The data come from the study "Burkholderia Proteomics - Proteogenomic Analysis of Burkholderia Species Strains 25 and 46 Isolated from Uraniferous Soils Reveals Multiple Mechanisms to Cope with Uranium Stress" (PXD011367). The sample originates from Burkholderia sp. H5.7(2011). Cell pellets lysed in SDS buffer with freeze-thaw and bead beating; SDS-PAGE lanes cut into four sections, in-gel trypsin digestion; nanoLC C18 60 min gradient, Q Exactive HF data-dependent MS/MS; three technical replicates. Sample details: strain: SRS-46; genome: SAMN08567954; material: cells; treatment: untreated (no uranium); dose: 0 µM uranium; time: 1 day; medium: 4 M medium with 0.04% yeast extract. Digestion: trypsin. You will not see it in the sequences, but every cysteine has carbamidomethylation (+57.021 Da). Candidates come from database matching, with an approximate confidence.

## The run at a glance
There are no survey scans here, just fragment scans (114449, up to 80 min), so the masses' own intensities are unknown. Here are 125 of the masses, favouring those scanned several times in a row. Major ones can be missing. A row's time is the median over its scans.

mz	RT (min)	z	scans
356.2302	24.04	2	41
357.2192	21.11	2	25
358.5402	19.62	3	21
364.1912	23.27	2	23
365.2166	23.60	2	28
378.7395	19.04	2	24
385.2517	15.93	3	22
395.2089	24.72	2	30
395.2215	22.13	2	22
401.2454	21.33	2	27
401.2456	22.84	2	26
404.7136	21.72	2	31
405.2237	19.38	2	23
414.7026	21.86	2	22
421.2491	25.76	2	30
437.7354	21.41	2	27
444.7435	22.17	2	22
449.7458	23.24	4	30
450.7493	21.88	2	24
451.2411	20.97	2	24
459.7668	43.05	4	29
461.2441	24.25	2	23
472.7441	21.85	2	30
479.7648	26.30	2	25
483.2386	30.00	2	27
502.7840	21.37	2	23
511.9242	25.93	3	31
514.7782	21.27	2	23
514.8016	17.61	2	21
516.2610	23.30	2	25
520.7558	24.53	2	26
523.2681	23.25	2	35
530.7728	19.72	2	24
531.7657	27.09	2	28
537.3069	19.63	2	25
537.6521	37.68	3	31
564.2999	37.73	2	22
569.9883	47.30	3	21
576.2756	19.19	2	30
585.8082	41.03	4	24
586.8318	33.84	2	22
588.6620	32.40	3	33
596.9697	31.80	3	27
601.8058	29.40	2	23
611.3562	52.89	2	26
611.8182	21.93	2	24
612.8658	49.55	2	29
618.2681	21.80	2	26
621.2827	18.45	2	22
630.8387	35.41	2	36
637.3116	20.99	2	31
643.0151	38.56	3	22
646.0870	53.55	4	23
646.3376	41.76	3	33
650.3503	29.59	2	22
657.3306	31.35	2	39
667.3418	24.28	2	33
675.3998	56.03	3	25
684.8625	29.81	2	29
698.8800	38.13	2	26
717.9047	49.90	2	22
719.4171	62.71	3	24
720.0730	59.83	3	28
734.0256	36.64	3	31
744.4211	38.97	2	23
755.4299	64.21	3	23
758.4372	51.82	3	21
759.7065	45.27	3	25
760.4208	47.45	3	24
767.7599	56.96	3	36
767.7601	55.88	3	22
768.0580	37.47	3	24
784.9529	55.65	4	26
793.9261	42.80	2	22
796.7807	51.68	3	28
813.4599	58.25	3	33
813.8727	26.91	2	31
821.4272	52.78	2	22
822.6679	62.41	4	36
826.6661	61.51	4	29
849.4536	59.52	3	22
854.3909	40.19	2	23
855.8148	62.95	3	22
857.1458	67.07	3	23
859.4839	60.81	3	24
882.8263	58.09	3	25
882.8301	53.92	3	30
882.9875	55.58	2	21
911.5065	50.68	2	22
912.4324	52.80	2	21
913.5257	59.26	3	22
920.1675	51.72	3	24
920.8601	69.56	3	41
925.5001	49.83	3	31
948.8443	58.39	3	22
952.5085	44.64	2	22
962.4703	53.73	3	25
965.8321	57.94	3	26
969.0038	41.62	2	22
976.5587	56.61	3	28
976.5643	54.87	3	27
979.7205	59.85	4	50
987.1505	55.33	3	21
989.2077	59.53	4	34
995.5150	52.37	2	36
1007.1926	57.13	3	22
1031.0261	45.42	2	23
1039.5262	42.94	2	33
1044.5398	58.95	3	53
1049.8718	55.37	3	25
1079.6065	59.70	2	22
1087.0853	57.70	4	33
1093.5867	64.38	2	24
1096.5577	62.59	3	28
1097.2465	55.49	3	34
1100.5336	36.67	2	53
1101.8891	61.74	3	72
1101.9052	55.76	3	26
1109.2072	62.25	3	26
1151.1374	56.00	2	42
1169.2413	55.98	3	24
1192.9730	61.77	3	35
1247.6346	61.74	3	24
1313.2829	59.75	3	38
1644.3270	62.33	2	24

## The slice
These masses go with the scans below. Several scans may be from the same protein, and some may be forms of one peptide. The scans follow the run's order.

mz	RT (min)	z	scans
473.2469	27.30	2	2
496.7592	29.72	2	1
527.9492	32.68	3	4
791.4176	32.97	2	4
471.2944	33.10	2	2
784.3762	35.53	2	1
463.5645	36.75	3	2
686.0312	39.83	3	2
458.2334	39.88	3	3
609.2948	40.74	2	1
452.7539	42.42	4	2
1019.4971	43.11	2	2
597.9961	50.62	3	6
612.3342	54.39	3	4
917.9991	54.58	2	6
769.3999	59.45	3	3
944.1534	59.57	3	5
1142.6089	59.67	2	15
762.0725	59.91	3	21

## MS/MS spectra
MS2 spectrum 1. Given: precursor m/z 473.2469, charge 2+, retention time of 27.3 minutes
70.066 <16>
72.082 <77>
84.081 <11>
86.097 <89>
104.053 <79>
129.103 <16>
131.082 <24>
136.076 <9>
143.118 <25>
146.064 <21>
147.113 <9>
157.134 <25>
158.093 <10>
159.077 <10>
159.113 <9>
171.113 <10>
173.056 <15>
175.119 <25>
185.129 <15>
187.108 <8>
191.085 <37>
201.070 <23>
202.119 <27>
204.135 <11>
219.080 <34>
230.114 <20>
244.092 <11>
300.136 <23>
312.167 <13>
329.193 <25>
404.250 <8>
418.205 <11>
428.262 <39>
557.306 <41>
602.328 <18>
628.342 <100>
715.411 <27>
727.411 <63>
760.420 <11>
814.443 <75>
Interpretation: MSVAEVGPR
Chance of being right: 99%
From: LysR family transcriptional regulator (VL15_31955, A0A0J5ZCR1, Burkholderia cepacia)
Annotation: y1 +R at 175.119, y3 +GP at 329.193, y4 +V at 428.262, y5 +E at 557.306, y6 +A at 628.342, y7 +V at 727.411, y8 +S at 814.443, b2 +MS at 219.080, y1-NH3 at 158.093, y3-NH3 at 312.167, b2-H2O at 201.070, b3-H2O at 300.136, a2 at 191.085, internal-VA-CO at 143.118, internal-SV-CO at 159.113, internal-VA at 171.113, internal-SV at 187.108, imm. P at 70.066, imm. V at 72.082, imm. M at 104.053

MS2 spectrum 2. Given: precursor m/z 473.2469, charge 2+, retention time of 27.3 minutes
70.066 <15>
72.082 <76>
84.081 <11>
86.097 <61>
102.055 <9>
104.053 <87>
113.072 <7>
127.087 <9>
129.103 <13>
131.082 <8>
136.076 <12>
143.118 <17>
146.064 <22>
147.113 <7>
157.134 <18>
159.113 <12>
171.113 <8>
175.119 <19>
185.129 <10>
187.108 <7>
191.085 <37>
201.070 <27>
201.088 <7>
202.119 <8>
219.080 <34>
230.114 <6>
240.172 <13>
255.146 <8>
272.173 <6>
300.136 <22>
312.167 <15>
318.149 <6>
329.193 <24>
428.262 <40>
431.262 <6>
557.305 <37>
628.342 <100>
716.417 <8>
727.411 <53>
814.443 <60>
Same precursor as scan 1 and at about the same time. Recurring here: scan 1's b2, y1, y3, y4, y5, y6, y7 and y8.
Interpretation: MSVAEVGPR
Chance of being right: 99%
From: LysR family transcriptional regulator (VL15_31955, A0A0J5ZCR1, Burkholderia cepacia)
Annotation: y1 +R at 175.119, y2 +P at 272.173, y3 +G at 329.193, y4 +V at 428.262, y5 +E at 557.305, y6 +A at 628.342, y7 +V at 727.411, y8 +S at 814.443, b2 +MS at 219.080, b3 +V at 318.149, y2-NH3 at 255.146, y3-NH3 at 312.167, b2-H2O at 201.070, b3-H2O at 300.136, a2 at 191.085, internal-VA-CO at 143.118, internal-SV-CO at 159.113, internal-VA at 171.113, internal-SV at 187.108, internal-AE at 201.088, imm. P at 70.066, imm. V at 72.082, imm. E at 102.055, imm. M at 104.053

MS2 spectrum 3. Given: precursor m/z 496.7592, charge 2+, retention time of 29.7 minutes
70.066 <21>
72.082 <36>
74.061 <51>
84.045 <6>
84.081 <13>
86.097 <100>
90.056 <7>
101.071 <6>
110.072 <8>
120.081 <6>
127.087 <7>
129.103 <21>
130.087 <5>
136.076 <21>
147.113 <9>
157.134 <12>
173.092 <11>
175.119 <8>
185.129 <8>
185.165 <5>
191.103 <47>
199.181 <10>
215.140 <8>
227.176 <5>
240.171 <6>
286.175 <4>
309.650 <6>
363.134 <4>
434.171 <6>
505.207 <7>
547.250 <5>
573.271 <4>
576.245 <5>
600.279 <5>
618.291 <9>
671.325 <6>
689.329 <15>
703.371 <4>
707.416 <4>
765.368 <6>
Interpretation: LASM[Oxidation]QAALTA
Chance of being right: 99%
From: ATP synthase subunit delta (atpH, A0A2S8IYN7, Burkholderia cepacia)
Annotation: y1 +A at 90.056, y2 +T at 191.103, b2 +LA at 185.129, b5 +SM[Oxidation]Q at 547.250, b6 +A at 618.291, b7 +A at 689.329, y2-H2O at 173.092, y3-H2O at 286.175, b6-H2O at 600.279, b7-H2O at 671.325, a2 at 157.134, internal-LT at 215.140, internal-SM[Oxidation]Q at 363.134, internal-ASM[Oxidation]Q at 434.171, imm. T at 74.061, imm. Q-NH3 at 84.045, imm. L/I at 86.097, imm. Q at 101.071

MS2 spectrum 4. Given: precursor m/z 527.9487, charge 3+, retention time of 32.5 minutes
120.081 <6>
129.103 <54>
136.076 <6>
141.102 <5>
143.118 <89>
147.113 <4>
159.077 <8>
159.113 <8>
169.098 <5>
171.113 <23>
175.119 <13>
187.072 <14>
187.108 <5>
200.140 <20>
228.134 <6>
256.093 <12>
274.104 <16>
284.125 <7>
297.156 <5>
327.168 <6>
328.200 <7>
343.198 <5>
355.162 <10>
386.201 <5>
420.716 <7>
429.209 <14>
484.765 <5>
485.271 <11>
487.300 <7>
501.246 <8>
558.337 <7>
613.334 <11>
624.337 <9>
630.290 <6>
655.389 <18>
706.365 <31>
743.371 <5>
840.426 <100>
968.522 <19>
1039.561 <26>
Interpretation: AVGESVAKPLEYYR
Chance of being right: 99%
From: UDP-glucose 4-epimerase (WJ96_32705, A0AAW3MXX0, Burkholderia ubonensis)
Annotation: y1 +R at 175.119, y3 +YY at 501.246, y4 +E at 630.290, y5 +L at 743.371, y6 +P at 840.426, y6^2 at 420.716, y7 +K at 968.522, y7^2 at 484.765, y8 +A at 1039.561, y10^2 +SV at 613.334, y12^2 +GE at 706.365, b2 +AV at 171.113, b3 +G at 228.134, a2 at 143.118, a3 at 200.140, internal-GE-CO at 159.077, internal-SV-CO at 159.113, internal-SV-H2O at 169.098, internal-GE at 187.072, internal-SV at 187.108, internal-GES-H2O at 256.093, internal-GES at 274.104, imm. Y at 136.076

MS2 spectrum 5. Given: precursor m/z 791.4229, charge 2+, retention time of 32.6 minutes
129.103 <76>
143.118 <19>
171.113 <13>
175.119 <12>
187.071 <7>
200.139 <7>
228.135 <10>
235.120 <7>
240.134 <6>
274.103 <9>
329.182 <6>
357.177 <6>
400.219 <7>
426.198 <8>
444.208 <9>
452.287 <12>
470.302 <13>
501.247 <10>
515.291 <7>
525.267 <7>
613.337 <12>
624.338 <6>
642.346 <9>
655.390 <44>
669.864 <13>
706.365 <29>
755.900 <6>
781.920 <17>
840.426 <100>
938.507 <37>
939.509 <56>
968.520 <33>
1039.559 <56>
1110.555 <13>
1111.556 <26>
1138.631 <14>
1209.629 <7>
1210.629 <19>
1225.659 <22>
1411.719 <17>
Same neutral mass as scan 4, at another charge and at about the same time. Recurring here: scan 4's b3, y1, y3, y6, y7, y8, y10^2 and y12^2.
Interpretation: AVGESVAKPLEYYR
Chance of being right: 99%
From: UDP-glucose 4-epimerase (WJ96_32705, A0AAW3MXX0, Burkholderia ubonensis)
Annotation: y1 +R at 175.119, y3 +YY at 501.247, y6 +PLE at 840.426, y7 +K at 968.520, y8 +A at 1039.559, y9 +V at 1138.631, y10 +S at 1225.659, y10^2 at 613.337, y12 +GE at 1411.719, y12^2 at 706.365, y13^2 +V at 755.900, b2 +AV at 171.113, b3 +G at 228.135, b4 +E at 357.177, b5 +S at 444.208, b5-H2O at 426.198, b6-H2O at 525.267, a2 at 143.118, a3 at 200.139, a4 at 329.182, internal-GE at 187.071, internal-GES at 274.103

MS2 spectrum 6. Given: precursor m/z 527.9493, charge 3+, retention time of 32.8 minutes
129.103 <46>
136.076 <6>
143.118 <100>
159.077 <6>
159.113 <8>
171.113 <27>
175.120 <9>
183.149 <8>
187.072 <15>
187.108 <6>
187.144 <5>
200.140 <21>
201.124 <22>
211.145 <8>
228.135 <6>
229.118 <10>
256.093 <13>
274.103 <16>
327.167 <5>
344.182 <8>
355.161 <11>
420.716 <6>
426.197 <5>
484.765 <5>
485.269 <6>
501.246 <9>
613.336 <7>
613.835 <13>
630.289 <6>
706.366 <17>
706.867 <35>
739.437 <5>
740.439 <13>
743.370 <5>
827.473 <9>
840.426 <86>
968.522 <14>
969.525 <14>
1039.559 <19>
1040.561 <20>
Same precursor as scan 4 and at about the same time. Shared peaks include that scan's y5, y6, y6^2, y7, y7^2, y8, y10^2 and y12^2.
Interpretation: AVGESVAKPLEYYR
Chance of being right: 99%
From: UDP-glucose 4-epimerase (WJ96_32705, A0AAW3MXX0, Burkholderia ubonensis)
Annotation: y1 +R at 175.120, y3 +YY at 501.246, y4 +E at 630.289, y5 +L at 743.370, y6 +P at 840.426, y6^2 at 420.716, y7 +K at 968.522, y7^2 at 484.765, y8 +A at 1039.559, y10^2 +SV at 613.336, y12^2 +GE at 706.366, b2 +AV at 171.113, b3 +G at 228.135, b5-H2O at 426.197, a2 at 143.118, a3 at 200.140, internal-GE-CO at 159.077, internal-SV-CO at 159.113, internal-PL-CO at 183.149, internal-GE at 187.072, internal-SV at 187.108, internal-PL at 211.145, internal-GES-H2O at 256.093, internal-GES at 274.103, imm. Y at 136.076, y7^2 13C at 485.269, y7 13C at 969.525, y8 13C at 1040.561

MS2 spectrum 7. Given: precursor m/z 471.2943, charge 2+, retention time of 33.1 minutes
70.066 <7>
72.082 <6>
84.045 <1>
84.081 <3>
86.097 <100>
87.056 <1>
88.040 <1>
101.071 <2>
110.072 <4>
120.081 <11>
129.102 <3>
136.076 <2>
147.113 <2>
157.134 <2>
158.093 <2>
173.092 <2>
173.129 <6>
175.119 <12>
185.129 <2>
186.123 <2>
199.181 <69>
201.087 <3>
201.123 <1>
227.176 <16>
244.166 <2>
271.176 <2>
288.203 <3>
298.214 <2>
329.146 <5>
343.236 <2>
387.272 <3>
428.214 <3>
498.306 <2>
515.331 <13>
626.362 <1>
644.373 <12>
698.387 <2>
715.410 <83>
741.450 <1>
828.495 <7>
Interpretation: LIAEQVLR
Chance of being right: 99%
From: UDP-glucose 4-epimerase (WJ96_32705, A0AAW3MXX0, Burkholderia ubonensis)
Annotation: y1 +R at 175.119, y2 +L at 288.203, y3 +V at 387.272, y4 +Q at 515.331, y5 +E at 644.373, y6 +A at 715.410, y7 +I at 828.495, b2 +LI at 227.176, b3 +A at 298.214, y1-NH3 at 158.093, y2-NH3 at 271.176, y4-NH3 at 498.306, y5-H2O at 626.362, y6-NH3 at 698.387, a2 at 199.181, internal-IA-CO at 157.134, internal-AE-CO at 173.092, internal-IA at 185.129, internal-AE at 201.087, internal-AEQ at 329.146, internal-AEQV at 428.214, imm. V at 72.082, imm. E-H2O at 84.045, imm. L/I at 86.097, imm. Q at 101.071

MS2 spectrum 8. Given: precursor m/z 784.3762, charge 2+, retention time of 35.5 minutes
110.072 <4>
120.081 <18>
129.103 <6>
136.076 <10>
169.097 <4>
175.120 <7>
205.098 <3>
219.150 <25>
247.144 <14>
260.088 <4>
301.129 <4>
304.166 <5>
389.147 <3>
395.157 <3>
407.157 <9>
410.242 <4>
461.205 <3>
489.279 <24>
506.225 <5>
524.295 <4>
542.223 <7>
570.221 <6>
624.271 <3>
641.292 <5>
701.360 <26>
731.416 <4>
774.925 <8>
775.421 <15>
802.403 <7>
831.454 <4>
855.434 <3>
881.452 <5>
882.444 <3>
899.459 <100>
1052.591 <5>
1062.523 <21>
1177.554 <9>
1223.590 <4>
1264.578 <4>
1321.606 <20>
Interpretation: VFGSDYPTPDGTGVR
Chance of being right: 99%
From: UDP-glucose 4-epimerase (WJ96_32705, A0AAW3MXX0, Burkholderia ubonensis)
Annotation: y1 +R at 175.120, y5 at 489.279, y7 +PD at 701.360, y8 +T at 802.403, y9 +P at 899.459, y10 +Y at 1062.523, y11 +D at 1177.554, y12 +S at 1264.578, y13 +G at 1321.606, b2 +VF at 247.144, b3 +G at 304.166, b5 +SD at 506.225, y9-H2O at 881.452, a2 at 219.150, internal-FG at 205.098, internal-GSD at 260.088, internal-FGSD at 407.157, imm. F at 120.081, imm. Y at 136.076

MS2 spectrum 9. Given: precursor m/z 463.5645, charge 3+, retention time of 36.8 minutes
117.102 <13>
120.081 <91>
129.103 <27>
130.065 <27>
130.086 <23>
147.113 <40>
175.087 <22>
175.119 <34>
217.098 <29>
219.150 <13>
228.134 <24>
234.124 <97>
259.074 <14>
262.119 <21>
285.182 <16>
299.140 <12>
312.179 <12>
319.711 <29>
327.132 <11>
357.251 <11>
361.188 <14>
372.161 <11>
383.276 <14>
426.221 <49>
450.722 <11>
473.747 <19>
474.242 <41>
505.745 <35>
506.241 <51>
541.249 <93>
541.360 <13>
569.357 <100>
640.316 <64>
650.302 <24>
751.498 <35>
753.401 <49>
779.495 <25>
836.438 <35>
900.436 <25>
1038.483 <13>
Interpretation: NFVQM[Oxidation]LVDNHR
Chance of being right: 99%
From: ATP synthase subunit delta (atpH, A0A2S8IYN7, Burkholderia cepacia)
Annotation: y1 +R at 175.119, y2 +H at 312.179, y3 +N at 426.221, y4 +D at 541.249, y5 +V at 640.316, y6 +L at 753.401, y7 +M[Oxidation] at 900.436, y7^2 at 450.722, b2 +NF at 262.119, b3 +V at 361.188, y7-CH4SO at 836.438, y8-H2O^2 at 505.745, y8-NH3^2 at 506.241, a2 at 234.124, internal-VQ at 228.134, imm. F at 120.081
Another precursor seems to contribute: RLLWPIK, 2+, precursor 463.30. Ions: y1 at 147.113, y3 at 357.251, b3 at 383.276, b4 at 569.357, b6 at 779.495

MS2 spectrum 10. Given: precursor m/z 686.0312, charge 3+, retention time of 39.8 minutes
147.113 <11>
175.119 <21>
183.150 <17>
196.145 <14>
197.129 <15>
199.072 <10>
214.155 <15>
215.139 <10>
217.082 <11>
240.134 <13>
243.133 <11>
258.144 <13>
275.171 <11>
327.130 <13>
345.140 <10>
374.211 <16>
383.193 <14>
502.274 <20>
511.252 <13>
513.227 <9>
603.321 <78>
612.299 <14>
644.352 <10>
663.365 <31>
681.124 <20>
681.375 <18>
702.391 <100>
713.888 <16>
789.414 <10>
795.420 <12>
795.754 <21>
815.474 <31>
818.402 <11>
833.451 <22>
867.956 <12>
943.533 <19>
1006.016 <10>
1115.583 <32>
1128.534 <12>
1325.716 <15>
Interpretation: GASEVSVTPIGDQIVTQAQR
Chance of being right: 99%
From: LysR family transcriptional regulator (VL15_31955, A0A0J5ZCR1, Burkholderia cepacia)
Annotation: y1 +R at 175.119, y3 +AQ at 374.211, y4 +Q at 502.274, y5 +T at 603.321, y6 +V at 702.391, y7 +I at 815.474, y8 +Q at 943.533, y10 +GD at 1115.583, y12 +PI at 1325.716, y12^2 at 663.365, y13^2 +T at 713.888, b4 at 345.140, b4-H2O at 327.130, b6-H2O at 513.227, b7-H2O at 612.299, internal-SE-H2O at 199.072, internal-SE at 217.082, internal-PIGD at 383.193, internal-PIGDQ at 511.252

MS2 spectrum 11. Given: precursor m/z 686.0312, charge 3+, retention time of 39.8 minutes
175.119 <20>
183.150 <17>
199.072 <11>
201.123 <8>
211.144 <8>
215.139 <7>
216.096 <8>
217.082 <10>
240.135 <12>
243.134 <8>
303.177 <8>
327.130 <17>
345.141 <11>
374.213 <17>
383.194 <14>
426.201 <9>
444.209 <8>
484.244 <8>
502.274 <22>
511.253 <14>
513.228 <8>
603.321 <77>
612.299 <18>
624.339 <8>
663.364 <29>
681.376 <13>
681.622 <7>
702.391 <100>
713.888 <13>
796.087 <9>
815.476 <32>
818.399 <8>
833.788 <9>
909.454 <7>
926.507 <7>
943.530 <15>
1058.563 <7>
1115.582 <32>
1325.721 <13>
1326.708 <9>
Same precursor as scan 10 and at about the same time. The peaks in common include scan 10's y5, y6, y7, y8, y10, y12, y12^2 and y13^2.
Interpretation: GASEVSVTPIGDQIVTQAQR
Chance of being right: 99%
From: LysR family transcriptional regulator (VL15_31955, A0A0J5ZCR1, Burkholderia cepacia)
Annotation: y1 +R at 175.119, y2 +Q at 303.177, y3 +A at 374.213, y4 +Q at 502.274, y5 +T at 603.321, y6 +V at 702.391, y7 +I at 815.476, y8 +Q at 943.530, y9 +D at 1058.563, y10 +G at 1115.582, y12 +PI at 1325.721, y12^2 at 663.364, y13^2 +T at 713.888, b3 +GAS at 216.096, b4 +E at 345.141, b5 +V at 444.209, y8-NH3 at 926.507, b4-H2O at 327.130, b5-H2O at 426.201, b6-H2O at 513.228, b7-H2O at 612.299, internal-PI-CO at 183.150, internal-SE-H2O at 199.072, internal-VT at 201.123, internal-PI at 211.144, internal-SE at 217.082, internal-PIGD at 383.194, internal-PIGDQ at 511.253, internal-PIGDQI at 624.339

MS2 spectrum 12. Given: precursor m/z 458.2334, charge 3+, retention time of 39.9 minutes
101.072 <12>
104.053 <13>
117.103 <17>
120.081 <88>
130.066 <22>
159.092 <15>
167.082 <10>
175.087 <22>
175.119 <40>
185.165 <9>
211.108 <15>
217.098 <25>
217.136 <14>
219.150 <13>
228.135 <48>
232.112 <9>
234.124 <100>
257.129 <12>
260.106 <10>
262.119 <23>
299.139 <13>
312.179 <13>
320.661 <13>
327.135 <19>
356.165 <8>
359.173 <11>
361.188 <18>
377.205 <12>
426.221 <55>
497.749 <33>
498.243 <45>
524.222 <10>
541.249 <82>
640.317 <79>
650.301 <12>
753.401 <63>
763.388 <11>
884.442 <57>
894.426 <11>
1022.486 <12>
Against scan 9, this peptide measures about 15.99 Da lighter. Recurring here: scan 9's b2, b3, y1, y2, y3, y4, y5 and y6. Shifted by that mass: that scan's y7 to 884.442.
Interpretation: NFVQMLVDNHR
Chance of being right: 99%
From: ATP synthase subunit delta (atpH, A0A2S8IYN7, Burkholderia cepacia)
Annotation: y1 +R at 175.119, y2 +H at 312.179, y3 +N at 426.221, y4 +D at 541.249, y5 +V at 640.317, y5^2 at 320.661, y6 +L at 753.401, y6^2 at 377.205, y7 +M at 884.442, b2 +NF at 262.119, b3 +V at 361.188, y4-NH3 at 524.222, y8-H2O^2 at 497.749, y8-NH3^2 at 498.243, a2 at 234.124, internal-VQ at 228.135, internal-QM-CO at 232.112, internal-QM at 260.106, internal-VQM at 359.173, imm. Q at 101.072, imm. M at 104.053, imm. F at 120.081

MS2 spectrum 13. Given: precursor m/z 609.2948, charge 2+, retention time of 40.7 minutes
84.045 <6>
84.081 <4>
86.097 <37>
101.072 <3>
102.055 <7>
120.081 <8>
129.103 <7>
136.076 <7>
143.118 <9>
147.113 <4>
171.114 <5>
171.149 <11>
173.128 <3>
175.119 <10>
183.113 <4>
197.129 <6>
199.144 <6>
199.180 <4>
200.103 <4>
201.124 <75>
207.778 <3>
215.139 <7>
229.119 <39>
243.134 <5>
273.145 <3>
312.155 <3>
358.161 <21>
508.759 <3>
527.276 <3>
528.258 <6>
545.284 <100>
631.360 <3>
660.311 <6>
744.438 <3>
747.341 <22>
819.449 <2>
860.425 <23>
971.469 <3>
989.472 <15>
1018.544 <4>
Interpretation: DLELSDPSWR
Chance of being right: 99%
From: UDP-glucose 4-epimerase (WJ96_32705, A0AAW3MXX0, Burkholderia ubonensis)
Annotation: y1 +R at 175.119, y4 +PSW at 545.284, y5 +D at 660.311, y6 +S at 747.341, y7 +L at 860.425, y8 +E at 989.472, b2 +DL at 229.119, b3 +E at 358.161, y4-H2O at 527.276, y4-NH3 at 528.258, a2 at 201.124, internal-LE-CO at 215.139, internal-LE at 243.134, imm. E-H2O at 84.045, imm. L/I at 86.097, imm. E at 102.055

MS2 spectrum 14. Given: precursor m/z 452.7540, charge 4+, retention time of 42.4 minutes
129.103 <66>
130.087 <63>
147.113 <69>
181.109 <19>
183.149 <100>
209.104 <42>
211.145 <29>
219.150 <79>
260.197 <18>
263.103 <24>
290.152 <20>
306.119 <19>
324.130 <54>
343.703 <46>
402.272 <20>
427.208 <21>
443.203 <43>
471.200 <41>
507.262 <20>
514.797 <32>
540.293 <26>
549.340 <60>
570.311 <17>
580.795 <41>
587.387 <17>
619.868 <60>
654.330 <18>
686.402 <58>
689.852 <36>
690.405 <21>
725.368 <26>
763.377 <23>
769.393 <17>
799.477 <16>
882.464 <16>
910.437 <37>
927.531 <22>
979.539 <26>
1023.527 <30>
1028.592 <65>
Interpretation: VFDAHPITGAIHFAALK
Chance of being right: 99%
From: a variant or close relative of UDP-glucose 4-epimerase (WJ96_32705, A0AAW3MXX0, Burkholderia ubonensis)
Annotation: y1 +K at 147.113, y2 +L at 260.197, y4 +AA at 402.272, y5 +F at 549.340, y6 +H at 686.402, y6^2 at 343.703, y7 +I at 799.477, y10 +TGA at 1028.592, y10^2 at 514.797, y12^2 +PI at 619.868, y16^3 at 570.311, y1-H2O at 129.103, y1-NH3 at 130.087, a2 at 219.150, internal-AH-CO at 181.109, internal-PI-CO at 183.149, internal-AH at 209.104, internal-PI at 211.145, internal-FD at 263.103, internal-FAA at 290.152, internal-DAH at 324.130, internal-HFAA at 427.208, internal-FDAH at 471.200

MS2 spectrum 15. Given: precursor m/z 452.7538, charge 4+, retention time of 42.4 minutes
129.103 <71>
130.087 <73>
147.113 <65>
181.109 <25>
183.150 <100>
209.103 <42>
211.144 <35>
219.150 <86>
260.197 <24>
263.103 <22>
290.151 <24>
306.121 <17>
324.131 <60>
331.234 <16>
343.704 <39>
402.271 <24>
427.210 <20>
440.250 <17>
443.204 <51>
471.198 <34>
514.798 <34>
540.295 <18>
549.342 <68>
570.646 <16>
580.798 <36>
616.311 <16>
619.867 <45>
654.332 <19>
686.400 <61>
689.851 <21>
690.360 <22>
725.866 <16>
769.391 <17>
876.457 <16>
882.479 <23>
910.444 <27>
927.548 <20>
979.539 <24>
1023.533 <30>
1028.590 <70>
Same precursor as scan 14 and at about the same time. Recurring here: scan 14's y2, y4, y5, y6, y6^2, y10, y10^2 and y12^2.
Interpretation: VFDAHPITGAIHFAALK
Chance of being right: 99%
From: a variant or close relative of UDP-glucose 4-epimerase (WJ96_32705, A0AAW3MXX0, Burkholderia ubonensis)
Annotation: y1 +K at 147.113, y2 +L at 260.197, y3 +A at 331.234, y4 +A at 402.271, y5 +F at 549.342, y6 +H at 686.400, y6^2 at 343.704, y9 +GAI at 927.548, y10 +T at 1028.590, y10^2 at 514.798, y12^2 +PI at 619.867, y1-H2O at 129.103, y1-NH3 at 130.087, a2 at 219.150, internal-AH-CO at 181.109, internal-PI-CO at 183.150, internal-AH at 209.103, internal-PI at 211.144, internal-FD at 263.103, internal-FAA at 290.151, internal-DAH at 324.131, internal-HFAA at 427.210, internal-PITGA at 440.250, internal-FDAH at 471.198

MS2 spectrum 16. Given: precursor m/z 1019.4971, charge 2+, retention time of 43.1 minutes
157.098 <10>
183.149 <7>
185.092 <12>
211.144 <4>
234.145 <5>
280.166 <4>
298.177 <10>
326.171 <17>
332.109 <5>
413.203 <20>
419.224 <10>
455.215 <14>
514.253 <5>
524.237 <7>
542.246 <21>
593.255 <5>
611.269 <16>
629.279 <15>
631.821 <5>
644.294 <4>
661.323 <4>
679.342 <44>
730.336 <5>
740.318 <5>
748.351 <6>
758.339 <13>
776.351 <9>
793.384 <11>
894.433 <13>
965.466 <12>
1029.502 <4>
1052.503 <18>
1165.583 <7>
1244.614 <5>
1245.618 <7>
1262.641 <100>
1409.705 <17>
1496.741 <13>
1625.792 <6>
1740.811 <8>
Interpretation: SPIDESFPLSATNPYGQSK
Chance of being right: 99%
From: UDP-glucose 4-epimerase (WJ96_32705, A0AAW3MXX0, Burkholderia ubonensis)
Annotation: y2 +SK at 234.145, y4 +GQ at 419.224, y6 +PY at 679.342, y7 +N at 793.384, y8 +T at 894.433, y9 +A at 965.466, y10 +S at 1052.503, y11 +L at 1165.583, y12 +P at 1262.641, y12^2 at 631.821, y13 +F at 1409.705, y14 +S at 1496.741, y15 +E at 1625.792, y16 +D at 1740.811, b2 +SP at 185.092, b3 +I at 298.177, b4 +D at 413.203, b5 +E at 542.246, b6 +S at 629.279, b7 +F at 776.351, y6-H2O at 661.323, b3-H2O at 280.166, b5-H2O at 524.237, b6-H2O at 611.269, b7-H2O at 758.339, a2 at 157.098, a5 at 514.253, a7 at 748.351, internal-PI-CO at 183.149, internal-PI at 211.144, internal-PID at 326.171, internal-DES at 332.109, internal-PIDE at 455.215

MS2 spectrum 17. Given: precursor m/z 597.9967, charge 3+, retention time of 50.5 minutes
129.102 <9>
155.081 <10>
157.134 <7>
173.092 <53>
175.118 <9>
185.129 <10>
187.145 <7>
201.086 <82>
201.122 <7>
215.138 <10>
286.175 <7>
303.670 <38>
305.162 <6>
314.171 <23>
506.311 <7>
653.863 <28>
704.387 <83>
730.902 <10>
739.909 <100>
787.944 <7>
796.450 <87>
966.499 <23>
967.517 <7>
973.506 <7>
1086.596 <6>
Interpretation: AELATIARPYAEALFR
Chance of being right: 99%
From: ATP synthase subunit delta (atpH, A0A2S8IYN7, Burkholderia cepacia)
Annotation: y1 +R at 175.118, y4 +ALF at 506.311, y8 at 966.499, y11^2 +IAR at 653.863, y12^2 +T at 704.387, y13^2 +A at 739.909, y14^2 +L at 796.450, b2 +AE at 201.086, b3 +L at 314.171, b10 at 1086.596, y2-NH3 at 305.162, y13-H2O^2 at 730.902, y14-NH3^2 at 787.944, a2 at 173.092, a3 at 286.175, internal-LA-CO at 157.134, internal-LA at 185.129, internal-TI-CO at 187.145, internal-TI at 215.138

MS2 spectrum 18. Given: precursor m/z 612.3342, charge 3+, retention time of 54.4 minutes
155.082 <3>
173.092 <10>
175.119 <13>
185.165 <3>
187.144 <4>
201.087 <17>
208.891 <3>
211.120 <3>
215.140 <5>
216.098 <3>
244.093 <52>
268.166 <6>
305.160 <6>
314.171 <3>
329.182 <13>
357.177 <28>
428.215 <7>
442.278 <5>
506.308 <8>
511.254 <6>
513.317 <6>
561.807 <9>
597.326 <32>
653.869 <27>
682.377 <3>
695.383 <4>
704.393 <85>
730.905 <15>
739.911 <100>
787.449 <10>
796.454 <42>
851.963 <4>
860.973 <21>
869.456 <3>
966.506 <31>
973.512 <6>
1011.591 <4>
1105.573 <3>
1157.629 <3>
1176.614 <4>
Compared with scan 17, this peptide measures about 43.01 Da heavier. The peaks in common include scan 17's y1, y4, y8, y11^2, y12^2, y13^2 and y14^2. Moved by the same mass: that scan's b2 to 244.093, b3 to 357.177.
Interpretation: [Carbamyl]-AELATIARPYAEALFR
Chance of being right: 85%
Lower-ranked matches: another sequence or form, probability 15%
From: ATP synthase subunit delta (atpH, A0A2S8IYN7, Burkholderia cepacia)
Annotation: y1 +R at 175.119, y4 +ALF at 506.308, y7 +YAE at 869.456, y8 +P at 966.506, y9^2 +R at 561.807, y10^2 +A at 597.326, y11^2 +I at 653.869, y12^2 +T at 704.393, y13^2 +A at 739.911, y14^2 +L at 796.454, y15^2 +E at 860.973, b2 +[Carbamyl]-AE at 244.093, b3 +L at 357.177, b4 +A at 428.215, y2-NH3 at 305.160, y9-NH3 at 1105.573, y10-NH3 at 1176.614, y13-H2O^2 at 730.905, y14-H2O^2 at 787.449, y15-H2O^2 at 851.963, b5-H2O at 511.254, a2 at 216.098, a3 at 329.182, internal-AT-H2O at 155.082, internal-AT at 173.092, internal-TI-CO at 187.144, internal-AE at 201.087, internal-TI at 215.140, internal-ELA at 314.171, internal-TIAR at 442.278

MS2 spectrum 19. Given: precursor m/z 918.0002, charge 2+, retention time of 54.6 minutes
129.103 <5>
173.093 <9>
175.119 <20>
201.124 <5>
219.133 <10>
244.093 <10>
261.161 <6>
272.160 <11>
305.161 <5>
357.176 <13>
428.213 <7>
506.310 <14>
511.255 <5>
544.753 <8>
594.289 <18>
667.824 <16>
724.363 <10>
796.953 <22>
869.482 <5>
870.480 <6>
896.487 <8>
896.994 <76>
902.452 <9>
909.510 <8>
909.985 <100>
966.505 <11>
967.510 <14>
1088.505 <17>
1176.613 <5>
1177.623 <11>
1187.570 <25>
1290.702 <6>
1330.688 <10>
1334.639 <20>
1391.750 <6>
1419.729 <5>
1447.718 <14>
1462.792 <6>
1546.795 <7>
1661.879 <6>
Interpretation: [Carbamyl]-AELATIARPYAEALFR
Chance of being right: 35%
Lower-ranked matches: another sequence or form, probability 65%
From: ATP synthase subunit delta (atpH, A0A2S8IYN7, Burkholderia cepacia), if the peptide is right
Annotation: y1 +R at 175.119, y4 +ALF at 506.310, y8 at 966.505, b2 +[Carbamyl]-AE at 244.093, b3 +L at 357.176, b4 +A at 428.213, b8 at 869.482, y2-NH3 at 305.161, y10-NH3 at 1176.613, b5-H2O at 511.255

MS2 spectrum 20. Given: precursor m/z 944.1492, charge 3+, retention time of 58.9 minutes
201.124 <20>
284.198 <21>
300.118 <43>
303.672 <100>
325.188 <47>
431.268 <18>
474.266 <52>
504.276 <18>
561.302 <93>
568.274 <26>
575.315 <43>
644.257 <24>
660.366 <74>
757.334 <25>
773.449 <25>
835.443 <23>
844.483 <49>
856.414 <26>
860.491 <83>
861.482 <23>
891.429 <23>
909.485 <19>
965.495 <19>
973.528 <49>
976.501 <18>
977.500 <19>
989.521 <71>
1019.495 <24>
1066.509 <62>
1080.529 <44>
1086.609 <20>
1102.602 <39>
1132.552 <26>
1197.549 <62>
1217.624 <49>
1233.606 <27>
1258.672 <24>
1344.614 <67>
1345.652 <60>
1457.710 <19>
Interpretation: EGAADAEIVSAFPLNGADLESLVSGLER
Chance of being right: 90%
From: ATP synthase subunit delta (atpH, A0A2S8IYN7, Burkholderia cepacia)
Annotation: y4 at 474.266, y5 +S at 561.302, y6 +V at 660.366, y7 +L at 773.449, y8 +S at 860.491, y9 +E at 989.521, y10 +L at 1102.602, y11 +D at 1217.624, y16^2 at 835.443, b7 at 644.257, b8 +I at 757.334, b9 +V at 856.414, internal-PLN at 325.188, internal-PLNGAD at 568.274

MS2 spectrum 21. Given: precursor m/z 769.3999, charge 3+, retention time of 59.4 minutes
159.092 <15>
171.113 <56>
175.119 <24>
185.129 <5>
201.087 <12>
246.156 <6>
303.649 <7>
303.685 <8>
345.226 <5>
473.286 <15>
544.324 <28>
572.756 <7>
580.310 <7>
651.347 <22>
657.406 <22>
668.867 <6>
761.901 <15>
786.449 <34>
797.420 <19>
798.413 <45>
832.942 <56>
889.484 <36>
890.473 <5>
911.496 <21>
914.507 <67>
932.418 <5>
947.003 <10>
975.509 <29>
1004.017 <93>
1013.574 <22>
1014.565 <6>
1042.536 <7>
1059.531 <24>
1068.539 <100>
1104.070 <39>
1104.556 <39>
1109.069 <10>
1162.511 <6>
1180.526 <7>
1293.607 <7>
Interpretation: not identified

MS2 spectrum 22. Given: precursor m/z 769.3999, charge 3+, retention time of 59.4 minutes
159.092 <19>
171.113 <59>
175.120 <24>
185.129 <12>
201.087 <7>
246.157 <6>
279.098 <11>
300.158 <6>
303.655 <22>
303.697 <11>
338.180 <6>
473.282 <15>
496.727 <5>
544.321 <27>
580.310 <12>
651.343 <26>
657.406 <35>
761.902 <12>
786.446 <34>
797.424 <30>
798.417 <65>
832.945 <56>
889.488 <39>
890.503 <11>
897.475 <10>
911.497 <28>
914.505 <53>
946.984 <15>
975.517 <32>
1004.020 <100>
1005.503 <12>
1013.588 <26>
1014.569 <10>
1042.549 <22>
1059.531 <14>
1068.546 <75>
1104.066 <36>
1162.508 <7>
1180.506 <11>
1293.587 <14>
Interpretation: no confident match

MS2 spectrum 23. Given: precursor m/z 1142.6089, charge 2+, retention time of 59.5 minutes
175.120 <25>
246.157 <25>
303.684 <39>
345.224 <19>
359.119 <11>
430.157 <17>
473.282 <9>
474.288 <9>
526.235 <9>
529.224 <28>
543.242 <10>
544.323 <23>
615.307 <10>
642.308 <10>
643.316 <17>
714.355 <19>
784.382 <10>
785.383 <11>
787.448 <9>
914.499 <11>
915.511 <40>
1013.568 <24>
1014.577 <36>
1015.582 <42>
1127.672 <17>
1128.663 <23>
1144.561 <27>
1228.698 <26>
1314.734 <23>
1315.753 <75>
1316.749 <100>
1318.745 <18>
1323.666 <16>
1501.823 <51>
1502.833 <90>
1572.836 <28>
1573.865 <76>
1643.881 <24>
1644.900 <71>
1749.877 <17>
Interpretation: VAEGGDIAAWSTLVQELAQVAR
Chance of being right: 99%
From: ATP synthase subunit delta (atpH, A0A2S8IYN7, Burkholderia cepacia)
Annotation: y1 +R at 175.120, y2 +A at 246.157, y3 +V at 345.224, y4 +Q at 473.282, y5 +A at 544.323, y8 +QEL at 914.499, y9 +V at 1013.568, y12 +STL at 1314.734, b6 at 529.224, b7 +I at 642.308, b9 +AA at 784.382

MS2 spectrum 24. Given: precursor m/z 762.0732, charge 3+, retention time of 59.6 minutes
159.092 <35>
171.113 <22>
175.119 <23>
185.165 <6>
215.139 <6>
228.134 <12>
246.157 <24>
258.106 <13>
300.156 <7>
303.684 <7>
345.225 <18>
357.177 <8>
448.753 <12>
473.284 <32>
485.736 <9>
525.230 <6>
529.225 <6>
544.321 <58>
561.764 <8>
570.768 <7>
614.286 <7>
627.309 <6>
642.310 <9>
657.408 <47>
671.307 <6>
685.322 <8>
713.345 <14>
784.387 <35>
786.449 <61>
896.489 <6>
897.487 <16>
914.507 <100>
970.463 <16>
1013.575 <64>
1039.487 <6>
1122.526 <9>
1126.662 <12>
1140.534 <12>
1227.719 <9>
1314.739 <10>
Same neutral mass as scan 23, in a different charge state and at about the same time. The peaks in common include scan 23's y1, y2, y3, y4, y5, y8, y9 and y12.
Interpretation: VAEGGDIAAWSTLVQELAQVAR
Chance of being right: 99%
From: ATP synthase subunit delta (atpH, A0A2S8IYN7, Burkholderia cepacia)
Annotation: y1 +R at 175.119, y2 +A at 246.157, y3 +V at 345.225, y4 +Q at 473.284, y5 +A at 544.321, y6 +L at 657.408, y7 +E at 786.449, y8 +Q at 914.507, y9 +V at 1013.575, y10 +L at 1126.662, y11 +T at 1227.719, y12 +S at 1314.739, b2 +VA at 171.113, b3 +E at 300.156, b4 +G at 357.177, b6 +GD at 529.225, b7 +I at 642.310, b8 +A at 713.345, b9 +A at 784.387, b10 +W at 970.463, y8-H2O at 896.489, y8-NH3 at 897.487, y8-H2O^2 at 448.753, b11-H2O at 1039.487, b12-H2O at 1140.534, internal-TL at 215.139, internal-VQ at 228.134, imm. W at 159.092

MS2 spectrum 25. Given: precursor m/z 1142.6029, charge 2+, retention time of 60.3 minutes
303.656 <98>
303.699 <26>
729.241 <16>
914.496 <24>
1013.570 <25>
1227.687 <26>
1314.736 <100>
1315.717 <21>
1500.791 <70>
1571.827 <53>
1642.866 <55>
Same neutral mass as scan 24, at another charge. Shared peaks include scan 24's y8, y9 and y12.
Interpretation: VAEGGDIAAWSTLVQELAQVAR
Chance of being right: 90%
From: ATP synthase subunit delta (atpH, A0A2S8IYN7, Burkholderia cepacia)
Annotation: y8 at 914.496, y9 +V at 1013.570, y11 +TL at 1227.687, y12 +S at 1314.736, y13 +W at 1500.791, y14 +A at 1571.827, y15 +A at 1642.866

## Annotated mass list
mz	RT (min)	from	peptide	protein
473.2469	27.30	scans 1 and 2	MSVAEVGPR	LysR family transcriptional regulator (A0A0J5ZCR1)
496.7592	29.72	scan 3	LASM[Oxidation]QAALTA	atpH
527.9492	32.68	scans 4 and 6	AVGESVAKPLEYYR	UDP-glucose 4-epimerase (A0AAW3MXX0)
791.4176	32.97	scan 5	AVGESVAKPLEYYR	UDP-glucose 4-epimerase (A0AAW3MXX0)
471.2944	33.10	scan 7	LIAEQVLR	UDP-glucose 4-epimerase (A0AAW3MXX0)
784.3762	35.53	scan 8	VFGSDYPTPDGTGVR	UDP-glucose 4-epimerase (A0AAW3MXX0)
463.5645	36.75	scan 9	NFVQM[Oxidation]LVDNHR	atpH
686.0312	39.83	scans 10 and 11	GASEVSVTPIGDQIVTQAQR	LysR family transcriptional regulator (A0A0J5ZCR1)
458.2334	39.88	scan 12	NFVQMLVDNHR	atpH
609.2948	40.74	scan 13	DLELSDPSWR	UDP-glucose 4-epimerase (A0AAW3MXX0)
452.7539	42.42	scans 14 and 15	VFDAHPITGAIHFAALK	a variant or close relative of UDP-glucose 4-epimerase (A0AAW3MXX0)
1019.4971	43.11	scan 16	SPIDESFPLSATNPYGQSK	UDP-glucose 4-epimerase (A0AAW3MXX0)
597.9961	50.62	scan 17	AELATIARPYAEALFR	atpH
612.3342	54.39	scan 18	[Carbamyl]-AELATIARPYAEALFR	atpH
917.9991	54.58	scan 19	[Carbamyl]-AELATIARPYAEALFR (only a guess)	atpH, if the peptide is right
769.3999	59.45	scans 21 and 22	unknown	-
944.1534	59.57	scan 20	EGAADAEIVSAFPLNGADLESLVSGLER	atpH
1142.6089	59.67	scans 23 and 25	VAEGGDIAAWSTLVQELAQVAR	atpH
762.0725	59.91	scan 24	VAEGGDIAAWSTLVQELAQVAR	atpH

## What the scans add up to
- Scans 1, 2, 10 and 11: 2 peptides of LysR family transcriptional regulator (VL15_31955, A0A0J5ZCR1, Burkholderia cepacia). These scans cover residues 51-70 and 249-257 of its 319 residues.
- Scans 3, 9, 12, 17, 18, 20, 23, 24 and 25: 5 peptides of ATP synthase subunit delta (atpH, A0A2S8IYN7, Burkholderia cepacia). These scans cover residues 2-39, 77-87, 106-133 and 170-179 of its 179 residues. Scan 19 may belong here too.
- Scans 4, 5, 6, 7, 8, 13, 14, 15 and 16: 6 peptides of UDP-glucose 4-epimerase (WJ96_32705, A0AAW3MXX0, Burkholderia ubonensis) or of its close relatives.